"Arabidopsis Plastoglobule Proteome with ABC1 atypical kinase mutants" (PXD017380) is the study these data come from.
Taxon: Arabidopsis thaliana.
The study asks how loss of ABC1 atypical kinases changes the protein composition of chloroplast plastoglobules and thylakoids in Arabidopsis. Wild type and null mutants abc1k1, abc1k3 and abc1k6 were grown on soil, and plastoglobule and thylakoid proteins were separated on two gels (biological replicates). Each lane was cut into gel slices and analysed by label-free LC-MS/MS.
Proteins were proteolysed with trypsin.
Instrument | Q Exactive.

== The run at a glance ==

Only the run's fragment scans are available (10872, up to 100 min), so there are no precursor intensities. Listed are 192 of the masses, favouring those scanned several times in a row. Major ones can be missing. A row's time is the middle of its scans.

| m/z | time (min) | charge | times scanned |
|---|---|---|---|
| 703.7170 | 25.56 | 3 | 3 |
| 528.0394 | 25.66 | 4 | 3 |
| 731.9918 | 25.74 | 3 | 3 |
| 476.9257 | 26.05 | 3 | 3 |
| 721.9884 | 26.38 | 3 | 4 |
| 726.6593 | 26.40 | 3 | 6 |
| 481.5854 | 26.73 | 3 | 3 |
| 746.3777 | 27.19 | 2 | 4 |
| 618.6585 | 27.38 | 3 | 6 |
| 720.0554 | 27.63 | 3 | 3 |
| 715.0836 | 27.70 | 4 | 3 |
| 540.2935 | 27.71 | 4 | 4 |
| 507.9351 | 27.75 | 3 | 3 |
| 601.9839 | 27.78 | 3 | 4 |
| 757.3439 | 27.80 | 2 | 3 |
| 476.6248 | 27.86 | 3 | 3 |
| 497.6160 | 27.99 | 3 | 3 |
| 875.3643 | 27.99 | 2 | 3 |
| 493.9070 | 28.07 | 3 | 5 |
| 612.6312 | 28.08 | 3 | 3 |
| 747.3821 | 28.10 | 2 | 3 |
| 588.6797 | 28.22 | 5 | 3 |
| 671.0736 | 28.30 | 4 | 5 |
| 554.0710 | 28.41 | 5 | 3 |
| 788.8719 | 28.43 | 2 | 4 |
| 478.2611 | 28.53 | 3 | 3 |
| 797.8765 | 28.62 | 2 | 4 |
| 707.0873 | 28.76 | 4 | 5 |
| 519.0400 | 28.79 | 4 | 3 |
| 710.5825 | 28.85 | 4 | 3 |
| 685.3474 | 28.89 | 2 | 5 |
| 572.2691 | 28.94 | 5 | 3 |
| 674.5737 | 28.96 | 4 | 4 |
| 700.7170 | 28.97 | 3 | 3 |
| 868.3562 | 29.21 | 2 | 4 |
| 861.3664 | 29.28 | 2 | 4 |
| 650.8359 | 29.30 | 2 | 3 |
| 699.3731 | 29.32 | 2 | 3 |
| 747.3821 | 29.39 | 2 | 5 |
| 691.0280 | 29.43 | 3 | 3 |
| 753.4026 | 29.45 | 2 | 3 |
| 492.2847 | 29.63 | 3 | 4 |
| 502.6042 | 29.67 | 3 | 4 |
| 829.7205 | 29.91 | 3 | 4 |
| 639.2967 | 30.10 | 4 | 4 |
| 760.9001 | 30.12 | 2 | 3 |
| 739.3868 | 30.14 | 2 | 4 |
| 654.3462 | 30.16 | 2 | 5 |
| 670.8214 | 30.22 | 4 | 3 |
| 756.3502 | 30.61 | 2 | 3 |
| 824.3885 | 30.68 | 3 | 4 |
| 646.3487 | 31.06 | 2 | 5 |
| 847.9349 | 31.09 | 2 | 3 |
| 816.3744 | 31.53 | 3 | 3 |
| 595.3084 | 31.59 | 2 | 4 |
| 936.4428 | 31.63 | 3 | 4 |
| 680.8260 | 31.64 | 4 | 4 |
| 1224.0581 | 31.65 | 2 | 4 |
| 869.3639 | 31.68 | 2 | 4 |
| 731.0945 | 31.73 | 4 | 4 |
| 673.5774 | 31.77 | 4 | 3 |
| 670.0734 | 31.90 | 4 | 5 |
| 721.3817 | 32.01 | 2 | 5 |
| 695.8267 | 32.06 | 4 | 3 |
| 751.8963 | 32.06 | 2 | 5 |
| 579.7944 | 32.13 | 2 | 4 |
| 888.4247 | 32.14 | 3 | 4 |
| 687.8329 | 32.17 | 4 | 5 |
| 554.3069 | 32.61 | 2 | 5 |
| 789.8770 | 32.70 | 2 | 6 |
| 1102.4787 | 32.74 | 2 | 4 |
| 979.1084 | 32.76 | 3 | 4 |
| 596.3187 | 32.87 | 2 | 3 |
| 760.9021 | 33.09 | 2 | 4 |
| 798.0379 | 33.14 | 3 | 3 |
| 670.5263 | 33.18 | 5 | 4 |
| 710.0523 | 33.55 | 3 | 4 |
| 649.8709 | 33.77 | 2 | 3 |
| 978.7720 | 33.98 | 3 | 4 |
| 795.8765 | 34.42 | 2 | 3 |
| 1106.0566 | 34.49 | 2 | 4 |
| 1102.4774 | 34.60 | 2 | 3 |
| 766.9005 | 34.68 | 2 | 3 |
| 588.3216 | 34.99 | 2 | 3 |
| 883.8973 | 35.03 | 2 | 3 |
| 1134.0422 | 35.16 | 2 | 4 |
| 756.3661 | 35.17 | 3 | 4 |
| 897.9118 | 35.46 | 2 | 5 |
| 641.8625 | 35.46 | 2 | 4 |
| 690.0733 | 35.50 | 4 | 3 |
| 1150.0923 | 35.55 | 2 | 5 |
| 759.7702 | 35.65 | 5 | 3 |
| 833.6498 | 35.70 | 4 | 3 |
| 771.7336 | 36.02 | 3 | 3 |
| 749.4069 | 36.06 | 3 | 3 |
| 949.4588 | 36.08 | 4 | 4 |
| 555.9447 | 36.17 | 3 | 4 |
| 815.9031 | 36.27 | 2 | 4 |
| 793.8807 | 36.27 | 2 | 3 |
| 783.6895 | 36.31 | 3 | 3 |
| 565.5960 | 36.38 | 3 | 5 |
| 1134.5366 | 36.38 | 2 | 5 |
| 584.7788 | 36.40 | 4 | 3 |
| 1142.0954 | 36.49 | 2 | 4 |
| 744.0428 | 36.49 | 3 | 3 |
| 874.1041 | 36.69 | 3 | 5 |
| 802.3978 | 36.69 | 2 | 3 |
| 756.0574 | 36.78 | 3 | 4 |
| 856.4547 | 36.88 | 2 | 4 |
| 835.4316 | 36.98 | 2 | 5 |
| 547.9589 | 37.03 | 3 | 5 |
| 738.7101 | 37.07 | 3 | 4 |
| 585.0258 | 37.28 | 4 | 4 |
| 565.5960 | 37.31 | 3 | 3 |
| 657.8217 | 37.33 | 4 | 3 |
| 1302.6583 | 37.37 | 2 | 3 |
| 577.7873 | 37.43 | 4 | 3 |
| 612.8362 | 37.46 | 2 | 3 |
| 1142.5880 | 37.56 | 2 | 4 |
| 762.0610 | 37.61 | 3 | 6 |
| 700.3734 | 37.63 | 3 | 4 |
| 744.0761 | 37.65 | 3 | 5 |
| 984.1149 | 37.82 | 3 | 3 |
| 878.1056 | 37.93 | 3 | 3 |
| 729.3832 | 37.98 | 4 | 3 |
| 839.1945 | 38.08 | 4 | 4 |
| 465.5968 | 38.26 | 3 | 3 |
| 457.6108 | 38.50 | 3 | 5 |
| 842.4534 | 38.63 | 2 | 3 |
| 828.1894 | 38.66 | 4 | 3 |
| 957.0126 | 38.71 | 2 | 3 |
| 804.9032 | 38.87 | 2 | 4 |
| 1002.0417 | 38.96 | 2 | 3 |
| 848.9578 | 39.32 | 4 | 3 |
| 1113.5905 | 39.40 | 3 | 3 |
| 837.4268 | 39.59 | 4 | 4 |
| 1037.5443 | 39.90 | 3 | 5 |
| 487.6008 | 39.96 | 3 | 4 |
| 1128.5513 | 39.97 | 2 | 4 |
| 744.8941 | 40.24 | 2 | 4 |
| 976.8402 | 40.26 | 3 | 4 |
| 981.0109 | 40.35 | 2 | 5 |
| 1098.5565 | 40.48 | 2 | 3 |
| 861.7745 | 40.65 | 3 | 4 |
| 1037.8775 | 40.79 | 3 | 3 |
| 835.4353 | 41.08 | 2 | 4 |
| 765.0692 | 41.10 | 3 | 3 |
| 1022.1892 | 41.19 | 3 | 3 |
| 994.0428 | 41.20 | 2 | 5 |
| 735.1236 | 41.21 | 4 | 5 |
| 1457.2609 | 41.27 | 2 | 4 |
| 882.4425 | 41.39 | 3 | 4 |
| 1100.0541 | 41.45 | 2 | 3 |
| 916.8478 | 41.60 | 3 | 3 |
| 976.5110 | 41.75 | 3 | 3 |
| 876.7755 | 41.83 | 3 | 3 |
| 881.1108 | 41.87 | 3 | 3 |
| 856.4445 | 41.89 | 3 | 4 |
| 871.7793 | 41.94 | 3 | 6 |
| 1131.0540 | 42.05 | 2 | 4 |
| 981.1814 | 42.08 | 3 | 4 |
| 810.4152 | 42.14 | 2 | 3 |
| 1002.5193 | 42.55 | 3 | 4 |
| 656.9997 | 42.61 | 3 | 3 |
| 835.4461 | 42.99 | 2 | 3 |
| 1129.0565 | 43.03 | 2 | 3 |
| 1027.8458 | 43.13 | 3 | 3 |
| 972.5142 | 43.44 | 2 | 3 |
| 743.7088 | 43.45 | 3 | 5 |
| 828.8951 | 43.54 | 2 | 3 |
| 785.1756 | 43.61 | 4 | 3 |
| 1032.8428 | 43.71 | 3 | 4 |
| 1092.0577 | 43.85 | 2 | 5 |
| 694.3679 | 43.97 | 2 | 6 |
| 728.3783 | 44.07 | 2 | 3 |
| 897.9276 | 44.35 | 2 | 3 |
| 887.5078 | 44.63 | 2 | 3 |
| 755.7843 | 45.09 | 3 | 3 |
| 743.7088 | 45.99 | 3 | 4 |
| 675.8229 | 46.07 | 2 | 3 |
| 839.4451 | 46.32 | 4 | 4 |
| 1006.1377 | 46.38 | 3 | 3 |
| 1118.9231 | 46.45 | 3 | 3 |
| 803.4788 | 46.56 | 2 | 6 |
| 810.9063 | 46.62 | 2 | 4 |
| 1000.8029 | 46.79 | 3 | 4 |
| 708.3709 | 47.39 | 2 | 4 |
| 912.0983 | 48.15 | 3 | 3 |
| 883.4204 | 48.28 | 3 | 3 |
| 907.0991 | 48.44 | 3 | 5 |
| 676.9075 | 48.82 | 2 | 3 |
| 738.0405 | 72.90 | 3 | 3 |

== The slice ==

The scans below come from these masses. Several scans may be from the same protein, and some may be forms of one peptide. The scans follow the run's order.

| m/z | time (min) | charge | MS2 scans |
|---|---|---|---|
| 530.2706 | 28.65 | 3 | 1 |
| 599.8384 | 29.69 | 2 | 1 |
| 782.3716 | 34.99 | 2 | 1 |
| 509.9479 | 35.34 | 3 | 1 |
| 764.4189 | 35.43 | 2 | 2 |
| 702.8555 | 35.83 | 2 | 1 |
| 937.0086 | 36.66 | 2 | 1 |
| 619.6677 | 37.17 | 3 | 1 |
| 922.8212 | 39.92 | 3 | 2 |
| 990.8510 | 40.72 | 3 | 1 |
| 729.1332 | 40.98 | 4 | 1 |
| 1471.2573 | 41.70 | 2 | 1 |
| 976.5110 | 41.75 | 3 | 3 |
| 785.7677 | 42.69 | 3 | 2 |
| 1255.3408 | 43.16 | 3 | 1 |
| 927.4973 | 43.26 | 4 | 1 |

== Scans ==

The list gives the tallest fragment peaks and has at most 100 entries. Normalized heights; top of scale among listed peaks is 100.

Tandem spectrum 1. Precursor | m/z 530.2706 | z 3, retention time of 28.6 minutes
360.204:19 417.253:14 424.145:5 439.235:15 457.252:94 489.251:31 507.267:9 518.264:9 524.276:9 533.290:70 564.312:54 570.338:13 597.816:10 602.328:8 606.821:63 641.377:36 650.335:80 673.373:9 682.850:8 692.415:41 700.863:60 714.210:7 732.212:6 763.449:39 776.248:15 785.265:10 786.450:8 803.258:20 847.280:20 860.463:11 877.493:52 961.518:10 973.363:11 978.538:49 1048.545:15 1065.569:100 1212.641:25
Fragment matches: y3+ +EIR (417.253), y4+ +F (564.312), y5+ +K (692.415), y6+ +A (763.449), y7+ +N (877.493), y8+ +T (978.538), y9+ +S (1065.569), y9++ (533.290), y10+ +F (1212.641), y10++ (606.821), y11++ +S (650.335), y12++ +T (700.863), y7-NH3+ (860.463), y8-NH3+ (961.518), y9-NH3+ (1048.545), y10-H2O++ (597.816), p-H2O+++ (524.276)
Match: STTSFSTNAKFEIR - 99%
Protein: Probable plastid-lipid-associated protein 1, chloroplastic (PAP1, O81439)

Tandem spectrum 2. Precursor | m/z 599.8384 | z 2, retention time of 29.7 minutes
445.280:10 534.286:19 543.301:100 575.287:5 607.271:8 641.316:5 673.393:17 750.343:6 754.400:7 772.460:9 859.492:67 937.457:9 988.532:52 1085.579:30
Fragment matches: y4+ (445.280), y6+ +EV (673.393), y7+ +V (772.460), y8+ +S (859.492), y9+ +E (988.532), y10+ +P (1085.579), y10++ (543.301), b7+ (754.400), y10-H2O++ (534.286), internal PESVEV (641.316)
Match: IPESVEVLGQK - 99%
Protein: Probable plastid-lipid-associated protein 1, chloroplastic (PAP1, O81439)

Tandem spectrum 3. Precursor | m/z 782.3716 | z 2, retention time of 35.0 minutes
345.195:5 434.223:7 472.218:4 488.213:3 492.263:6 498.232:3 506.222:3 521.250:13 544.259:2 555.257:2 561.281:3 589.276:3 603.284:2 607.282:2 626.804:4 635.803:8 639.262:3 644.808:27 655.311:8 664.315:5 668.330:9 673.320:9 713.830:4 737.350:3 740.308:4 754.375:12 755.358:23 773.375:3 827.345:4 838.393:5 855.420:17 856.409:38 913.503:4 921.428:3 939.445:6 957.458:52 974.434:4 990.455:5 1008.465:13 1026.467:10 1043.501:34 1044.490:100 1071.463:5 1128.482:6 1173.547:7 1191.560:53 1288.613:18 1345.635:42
Fragment matches: y4+ (434.223), y6+ +FS (668.330), y7+ +S (755.358), y8+ +T (856.409), y9+ +T (957.458), y10+ +S (1044.490), y11+ +F (1191.560), y12+ +P (1288.613), y12++ (644.808), y13+ +G (1345.635), y13++ (673.320), y7-H2O+ (737.350), y8-H2O+ (838.393), y9-H2O+ (939.445), y11-H2O+ (1173.547), y12-H2O++ (635.803), y13-H2O++ (664.315), b6-H2O+ (589.276), p-H2O++ (773.375)
Match: FAGPFSTTSFSTN(deam)AK - 95%
Protein: Probable plastid-lipid-associated protein 1, chloroplastic (PAP1, O81439)

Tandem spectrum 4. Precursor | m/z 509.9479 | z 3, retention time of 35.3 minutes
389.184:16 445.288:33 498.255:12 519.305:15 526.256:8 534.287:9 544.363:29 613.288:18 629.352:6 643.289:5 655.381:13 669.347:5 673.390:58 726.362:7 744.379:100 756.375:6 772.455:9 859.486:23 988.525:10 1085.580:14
Against scan 2, this peptide measures about 329.16 Da heavier. Shared peaks include scan 2's y6+, y7+, y8+, y9+ and y10+.
Fragment matches: y6+ (673.390), y7+ +V (772.455), y8+ +S (859.486), y9+ +E (988.525), y10+ +P (1085.580), b6+ (669.347), b7+ +S (756.375), y6-H2O+ (655.381), y10-H2O++ (534.287)
Match: SIEIPESVEVLGQK - 90%
Protein: Probable plastid-lipid-associated protein 1, chloroplastic (PAP1, O81439)

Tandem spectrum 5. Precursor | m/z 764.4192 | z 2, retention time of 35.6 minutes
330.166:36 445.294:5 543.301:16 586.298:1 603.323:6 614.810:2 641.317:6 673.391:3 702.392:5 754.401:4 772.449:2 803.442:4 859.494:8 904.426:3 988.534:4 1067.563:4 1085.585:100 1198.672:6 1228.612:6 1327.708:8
The same neutral mass as scan 4, at another charge and at about the same time. The peaks in common include that scan's y6+, y7+, y8+, y9+ and y10+.
Fragment matches: y6+ (673.391), y7+ +V (772.449), y8+ +S (859.494), y9+ +E (988.534), y10+ +P (1085.585), y10++ (543.301), y11+ +I (1198.672), y12+ +E (1327.708), b3+ +SIE (330.166), y10-H2O+ (1067.563), internal PESVEV (641.317)
Match: SIEIPESVEVLGQK - 99%
Protein: Probable plastid-lipid-associated protein 1, chloroplastic (PAP1, O81439)

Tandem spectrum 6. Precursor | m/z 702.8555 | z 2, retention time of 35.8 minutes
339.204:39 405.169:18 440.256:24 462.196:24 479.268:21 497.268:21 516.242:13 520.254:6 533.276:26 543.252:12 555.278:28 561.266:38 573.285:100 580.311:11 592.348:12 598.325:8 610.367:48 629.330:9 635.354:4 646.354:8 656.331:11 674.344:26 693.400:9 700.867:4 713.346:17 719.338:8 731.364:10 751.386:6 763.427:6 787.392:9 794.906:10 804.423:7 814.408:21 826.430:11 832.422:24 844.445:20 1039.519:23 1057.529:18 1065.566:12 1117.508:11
Fragment matches: y5+ (573.285), y8+ +IGT (844.445), b3+ +FEQ (405.169), b4+ +G (462.196), b5+ +V (561.266), b6+ +I (674.344), b7+ +G (731.364), b8+ +T (832.422), b10+ +PQ (1057.529), y5-H2O+ (555.278), y7-H2O+ (713.346), y8-H2O+ (826.430), b5-H2O+ (543.252), b6-H2O+ (656.331), b8-H2O+ (814.408), b10-H2O+ (1039.519), a6+ (646.354), a8+ (804.423)
Match: FEQGVIGTPQLTD - 99%
Protein: Probable plastid-lipid-associated protein 1, chloroplastic (PAP1, O81439) (or a close relative)

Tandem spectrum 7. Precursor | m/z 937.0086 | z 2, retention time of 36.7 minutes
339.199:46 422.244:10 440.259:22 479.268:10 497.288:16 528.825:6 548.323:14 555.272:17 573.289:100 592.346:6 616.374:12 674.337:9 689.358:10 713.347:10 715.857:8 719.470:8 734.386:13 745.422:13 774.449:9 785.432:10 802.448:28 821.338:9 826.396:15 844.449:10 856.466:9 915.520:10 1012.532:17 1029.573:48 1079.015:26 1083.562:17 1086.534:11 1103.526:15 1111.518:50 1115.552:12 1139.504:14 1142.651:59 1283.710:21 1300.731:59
Against scan 6, this peptide measures about 468.31 Da heavier. Shared peaks include that scan's y5+ and y8+. Moved by the same mass: scan 6's b5+ to 1029.573 (b9+ here), b6+ to 1142.651 (b10+ here), b8+ to 1300.731 (b12+ here).
Fragment matches: y5+ (573.289), y6+ +T (674.337), y8+ +IG (844.449), b5+ (616.374), b6+ +E (745.422), b9+ +QGV (1029.573), b10+ +I (1142.651), b12+ +GT (1300.731), y5-H2O+ (555.272), y7-H2O+ (713.347), b7-NH3+ (856.466), b9-NH3+ (1012.532), b12-NH3+ (1283.710)
Match: VQIKFEQGVIGTPQLTD - 90%
Protein: Probable plastid-lipid-associated protein 1, chloroplastic (PAP1, O81439) (or a close relative)

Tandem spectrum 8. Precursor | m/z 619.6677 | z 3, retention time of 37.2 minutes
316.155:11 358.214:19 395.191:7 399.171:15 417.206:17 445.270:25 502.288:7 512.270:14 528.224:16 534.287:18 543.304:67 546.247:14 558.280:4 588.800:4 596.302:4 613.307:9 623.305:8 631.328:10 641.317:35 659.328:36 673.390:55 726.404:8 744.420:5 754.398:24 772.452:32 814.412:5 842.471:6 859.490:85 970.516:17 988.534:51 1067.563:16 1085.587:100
Compared with scan 5, the neutral mass is about 329.16 Da heavier. Shared peaks include that scan's y6+, y7+, y8+, y9+, y10+ and y10++. Moved by the same mass: that scan's b3+ to 659.328 (b6+ here).
Fragment matches: y6+ (673.390), y7+ +V (772.452), y8+ +S (859.490), y9+ +E (988.534), y10+ +P (1085.587), y10++ (543.304), b6+ (659.328), y8-NH3+ (842.471), y9-H2O+ (970.516), y10-H2O++ (534.287), b5-H2O+ (512.270), b6-H2O+ (641.317), b7-H2O+ (754.398), a6+ (631.328)
Match: LTDSIEIPESVEVLGQK - 99%
Protein: Probable plastid-lipid-associated protein 1, chloroplastic (PAP1, O81439)

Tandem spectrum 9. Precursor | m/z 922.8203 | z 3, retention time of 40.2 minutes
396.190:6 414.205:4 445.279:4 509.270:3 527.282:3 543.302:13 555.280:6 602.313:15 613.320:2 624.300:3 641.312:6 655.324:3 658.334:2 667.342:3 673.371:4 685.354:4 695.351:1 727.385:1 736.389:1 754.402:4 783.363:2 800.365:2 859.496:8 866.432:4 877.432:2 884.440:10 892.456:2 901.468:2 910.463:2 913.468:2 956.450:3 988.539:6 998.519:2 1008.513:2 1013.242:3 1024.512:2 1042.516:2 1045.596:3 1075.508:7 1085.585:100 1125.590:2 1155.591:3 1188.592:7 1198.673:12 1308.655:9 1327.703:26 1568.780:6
Relative to scan 8, this peptide measures about 909.46 Da heavier. Shared peaks include that scan's y8+, y9+, y10+ and y10++. Shifted by that mass: that scan's b6+ to 1568.780 (b15+ here).
Fragment matches: y4+ (445.279), y8+ (859.496), y9+ +E (988.539), y10+ +P (1085.585), y10++ (543.302), y11+ +I (1198.673), y12+ +E (1327.703), b4+ (414.205), b5+ +I (527.282), b7+ +GT (685.354), b9+ +PQ (910.463), b15+ (1568.780), b4-H2O+ (396.190), b5-H2O+ (509.270), b7-H2O+ (667.342), b9-H2O+ (892.456), b13-H2O+ (1308.655), internal PQLTD (555.280)
Match: EQGVIGTPQLTDSIEIPESVEVLGQK - 90%
Protein: Probable plastid-lipid-associated protein 1, chloroplastic (PAP1, O81439)

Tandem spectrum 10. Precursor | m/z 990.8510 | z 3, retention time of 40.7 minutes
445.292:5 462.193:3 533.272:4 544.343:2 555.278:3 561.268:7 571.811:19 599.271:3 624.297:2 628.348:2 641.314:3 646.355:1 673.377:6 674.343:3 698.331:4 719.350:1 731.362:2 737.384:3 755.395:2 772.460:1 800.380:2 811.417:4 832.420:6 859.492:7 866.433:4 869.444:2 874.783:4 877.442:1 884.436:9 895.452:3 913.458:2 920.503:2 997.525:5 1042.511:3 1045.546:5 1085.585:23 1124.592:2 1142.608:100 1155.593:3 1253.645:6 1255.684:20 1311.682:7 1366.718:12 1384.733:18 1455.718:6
Relative to scan 8, this peptide measures about 1113.55 Da heavier. The peaks in common include scan 8's y6+, y7+ and y8+.
Fragment matches: y5+ (544.343), y6+ +E (673.377), y7+ +V (772.460), y8+ +S (859.492), y9+ +E(cam) (1045.546), y10+ +P (1142.608), y10++ (571.811), y11+ +I (1255.684), y11++ (628.348), y12+ +E (1384.733), b4+ (462.193), b5+ +V (561.268), b6+ +I (674.343), b7+ +G (731.362), b8+ +T (832.420), y10-H2O+ (1124.592), y12-H2O+ (1366.718), b12-H2O+ (1253.645), b14-H2O+ (1455.718), a5+ (533.272), a6+ (646.355), internal PQLTD (555.278), internal PE(cam)SVE (599.271), internal PE(cam)SVEV (698.331)
Match: FEQGVIGTPQLTDSIEIPE(cam)SVEVLGQK - 90%
Protein: Probable plastid-lipid-associated protein 1, chloroplastic (PAP1, O81439)

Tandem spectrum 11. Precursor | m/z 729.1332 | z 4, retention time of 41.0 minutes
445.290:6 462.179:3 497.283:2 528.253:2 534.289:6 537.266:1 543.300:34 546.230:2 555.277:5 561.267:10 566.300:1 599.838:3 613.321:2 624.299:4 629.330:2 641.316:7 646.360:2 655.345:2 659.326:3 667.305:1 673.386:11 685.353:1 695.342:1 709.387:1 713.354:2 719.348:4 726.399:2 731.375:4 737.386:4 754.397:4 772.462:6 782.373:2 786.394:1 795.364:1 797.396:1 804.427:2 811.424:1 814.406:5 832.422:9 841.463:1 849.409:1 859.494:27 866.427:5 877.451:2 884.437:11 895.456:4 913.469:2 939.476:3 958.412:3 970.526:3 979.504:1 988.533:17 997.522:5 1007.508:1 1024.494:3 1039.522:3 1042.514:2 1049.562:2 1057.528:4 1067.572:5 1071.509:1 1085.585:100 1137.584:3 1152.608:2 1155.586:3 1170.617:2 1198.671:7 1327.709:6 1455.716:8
Relative to scan 10, this peptide measures about 57.03 Da lighter. The peaks in common include scan 10's b5+, b7+, b8+, y6+, y7+ and y8+. Moved by the same mass, divided by the ion's charge: scan 10's y9+ to 988.533, y10+ to 1085.585, y10++ to 543.300, y11+ to 1198.671, y11++ to 599.838.
Fragment matches: y6+ (673.386), y7+ +V (772.462), y8+ +S (859.494), y9+ +E (988.533), y10+ +P (1085.585), y10++ (543.300), y11+ +I (1198.671), y11++ (599.838), y12+ +E (1327.709), b5+ (561.267), b7+ +IG (731.375), b8+ +T (832.422), b10+ +PQ (1057.528), b11+ +L (1170.617), y9-H2O+ (970.526), y10-H2O+ (1067.572), y10-H2O++ (534.289), b7-H2O+ (713.354), b8-H2O+ (814.406), b10-H2O+ (1039.522), b11-H2O+ (1152.608), b14-H2O+ (1455.716), a8+ (804.427), internal PQLTD (555.277), internal PESVEV (641.316)
Match: FEQGVIGTPQLTDSIEIPESVEVLGQK - 90%
Protein: Probable plastid-lipid-associated protein 1, chloroplastic (PAP1, O81439)

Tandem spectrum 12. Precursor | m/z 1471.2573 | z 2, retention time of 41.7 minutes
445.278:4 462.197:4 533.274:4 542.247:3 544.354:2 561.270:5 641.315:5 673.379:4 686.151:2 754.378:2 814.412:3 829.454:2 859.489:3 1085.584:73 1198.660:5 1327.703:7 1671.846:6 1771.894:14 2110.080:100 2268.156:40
Fragment matches: y4+ (445.278), y5+ +V (544.354), y6+ +E (673.379), y8+ +SV (859.489), y10+ +PE (1085.584), y11+ +I (1198.660), y12+ +E (1327.703), y16+ (1771.894), y19+ +PQL (2110.080), y21+ +GT (2268.156), b4+ (462.197), b5+ +V (561.270), b8-H2O+ (814.412), a5+ (533.274), internal PESVE (542.247), internal PESVEV (641.315)
Match: FEQGVIGTPQLTDS(fo)IEIPESVEVLGQK - 25%; FEQGVIGTPQLT(fo)DSIEIPESVEVLGQK - 10%
The fragments leave the site open.
Protein: Probable plastid-lipid-associated protein 1, chloroplastic (PAP1, O81439), if the peptide is right

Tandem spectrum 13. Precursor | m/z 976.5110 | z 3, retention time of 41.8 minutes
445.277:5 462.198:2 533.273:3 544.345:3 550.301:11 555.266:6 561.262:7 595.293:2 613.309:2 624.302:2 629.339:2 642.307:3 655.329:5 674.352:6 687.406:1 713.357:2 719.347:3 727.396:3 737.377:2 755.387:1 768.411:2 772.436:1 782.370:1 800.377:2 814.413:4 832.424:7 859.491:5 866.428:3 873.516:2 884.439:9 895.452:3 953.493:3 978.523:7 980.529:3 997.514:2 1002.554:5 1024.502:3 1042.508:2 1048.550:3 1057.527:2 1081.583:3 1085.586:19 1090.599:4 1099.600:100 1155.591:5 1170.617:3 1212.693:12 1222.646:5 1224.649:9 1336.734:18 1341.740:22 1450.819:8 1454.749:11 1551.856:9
Against scan 11, this peptide measures about 14.01 Da heavier. Recurring here: scan 11's b5+, b8+, b10+ and b11+. Shifted by that mass, divided by the ion's charge: that scan's y6+ to 687.406, y8+ to 873.516, y9+ to 1002.554, y10+ to 1099.600, y10++ to 550.301.
Fragment matches: y4+ (445.277), y5+ +V (544.345), y6+ +E(me) (687.406), y8+ +SV (873.516), y9+ +E (1002.554), y10+ +P (1099.600), y10++ (550.301), y11+ +I (1212.693), y12+ +E (1341.740), y19++ (1048.550), b4+ (462.198), b5+ +V (561.262), b6+ +I (674.352), b8+ +GT (832.424), b10+ +PQ (1057.527), b11+ +L (1170.617), y10-H2O+ (1081.583), y23-H2O++ (1224.649), b7-H2O+ (713.357), b8-H2O+ (814.413), a5+ (533.273), internal PQLTDS (642.307), internal PESVE(me)V (655.329)
Match: FEQGVIGTPQLTDSIEIPESVE(me)VLGQK - 70%; FEQGVIGTPQLTDSIEIPE(me)SVEVLGQK - 20%
The fragments leave the site open.
Protein: Probable plastid-lipid-associated protein 1, chloroplastic (PAP1, O81439)

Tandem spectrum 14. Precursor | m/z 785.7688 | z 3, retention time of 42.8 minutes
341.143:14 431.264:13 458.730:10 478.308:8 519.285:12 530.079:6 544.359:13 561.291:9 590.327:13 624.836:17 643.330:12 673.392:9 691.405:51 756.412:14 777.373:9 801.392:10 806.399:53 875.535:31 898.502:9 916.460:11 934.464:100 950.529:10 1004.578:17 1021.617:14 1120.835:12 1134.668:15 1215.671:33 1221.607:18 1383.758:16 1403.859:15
Fragment matches: y5+ (519.285), y6+ +A (590.327), y8+ +DT (806.399), y9+ +Q (934.464), y12+ +TSV (1221.607), y18++ (950.529), b9+ (1021.617), b10+ +L (1134.668), y9-H2O+ (916.460), y9-H2O++ (458.730), b9-NH3+ (1004.578)
Match: IDLNPIK(cam)GLLTSVQDTASSVAR - 35%
Protein: Probable plastid-lipid-associated protein 1, chloroplastic (PAP1, O81439), if the peptide is right

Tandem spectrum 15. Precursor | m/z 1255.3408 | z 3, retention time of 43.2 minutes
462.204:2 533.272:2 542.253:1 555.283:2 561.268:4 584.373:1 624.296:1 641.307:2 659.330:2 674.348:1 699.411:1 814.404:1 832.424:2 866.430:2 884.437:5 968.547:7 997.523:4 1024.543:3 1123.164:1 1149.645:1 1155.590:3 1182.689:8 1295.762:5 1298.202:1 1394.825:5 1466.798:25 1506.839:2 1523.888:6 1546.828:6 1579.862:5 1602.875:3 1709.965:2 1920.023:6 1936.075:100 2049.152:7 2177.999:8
Fragment matches: y5+ (584.373), y6+ +D (699.411), y10+ (1182.689), y11+ +L (1295.762), y12+ +V (1394.825), y13+ +E (1523.888), y15+ +SV (1709.965), y17+ +PE (1936.075), y17++ (968.547), y18+ +I (2049.152), y26++ (1466.798), b4+ (462.204), b5+ +V (561.268), b6+ +I (674.348), b8+ +GT (832.424), y13-NH3+ (1506.839), b8-H2O+ (814.404), a5+ (533.272)
Match: FEQGVIGTPQLTDSIEIPESVEVLGQK(cam)IDLNPIK - 35%
Protein: Probable plastid-lipid-associated protein 1, chloroplastic (PAP1, O81439), if the peptide is right

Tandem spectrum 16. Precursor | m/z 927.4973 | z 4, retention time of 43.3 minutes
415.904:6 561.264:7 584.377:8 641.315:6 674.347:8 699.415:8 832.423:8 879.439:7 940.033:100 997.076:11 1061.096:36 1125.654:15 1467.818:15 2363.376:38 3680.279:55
Relative to scan 10, the neutral mass is about 736.43 Da heavier. Shared peaks include that scan's b5+, b6+ and b8+. Shifted by that mass, divided by the ion's charge: that scan's y10++ to 940.033 (y17++ here).
Fragment matches: y5+ (584.377), y6+ +D (699.415), y10+ (1125.654), y17++ (940.033), y19++ +EI (1061.096), b5+ (561.264), b6+ +I (674.347), b8+ +GT (832.423), internal PESVEV (641.315)
Match: FEQGVIGTPQLTDSIEIPESVEVLGQKIDLNPIK - 60%
Protein: Probable plastid-lipid-associated protein 1, chloroplastic (PAP1, O81439), if the peptide is right

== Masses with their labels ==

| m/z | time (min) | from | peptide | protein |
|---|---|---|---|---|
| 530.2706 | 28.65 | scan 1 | STTSFSTNAKFEIR | PAP1 |
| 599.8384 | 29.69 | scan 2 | IPESVEVLGQK | PAP1 |
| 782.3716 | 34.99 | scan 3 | FAGPFSTTSFSTN(deam)AK | PAP1 |
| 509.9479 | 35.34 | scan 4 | SIEIPESVEVLGQK | PAP1 |
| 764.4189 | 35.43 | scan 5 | SIEIPESVEVLGQK | PAP1 |
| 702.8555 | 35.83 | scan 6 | FEQGVIGTPQLTD | PAP1 (or a close relative) |
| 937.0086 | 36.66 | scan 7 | VQIKFEQGVIGTPQLTD | PAP1 (or a close relative) |
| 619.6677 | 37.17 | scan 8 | LTDSIEIPESVEVLGQK | PAP1 |
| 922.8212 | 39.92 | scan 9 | EQGVIGTPQLTDSIEIPESVEVLGQK | PAP1 |
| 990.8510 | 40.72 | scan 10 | FEQGVIGTPQLTDSIEIPE(cam)SVEVLGQK | PAP1 |
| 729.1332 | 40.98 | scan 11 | FEQGVIGTPQLTDSIEIPESVEVLGQK | PAP1 |
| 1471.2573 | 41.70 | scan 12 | FEQGVIGTPQLTDS(fo)IEIPESVEVLGQK (only a guess) | PAP1, if the peptide is right |
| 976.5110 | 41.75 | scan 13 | FEQGVIGTPQLTDSIEIPESVE(me)VLGQK (site uncertain) | PAP1 |
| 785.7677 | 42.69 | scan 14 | IDLNPIK(cam)GLLTSVQDTASSVAR (only a guess) | PAP1, if the peptide is right |
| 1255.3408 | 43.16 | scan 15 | FEQGVIGTPQLTDSIEIPESVEVLGQK(cam)IDLNPIK (only a guess) | PAP1, if the peptide is right |
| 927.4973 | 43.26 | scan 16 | FEQGVIGTPQLTDSIEIPESVEVLGQKIDLNPIK (uncertain) | PAP1, if the peptide is right |

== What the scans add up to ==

- Scans 1, 2, 3, 4, 5, 6, 7, 8, 9, 10, 11 and 13: 9 peptides of Probable plastid-lipid-associated protein 1, chloroplastic (PAP1, O81439). These scans cover residues 190-208 and 213-243 of its 318 residues. 2 of the peptides could also come from a close relative. Scans 12, 14, 15 and 16 may belong here too.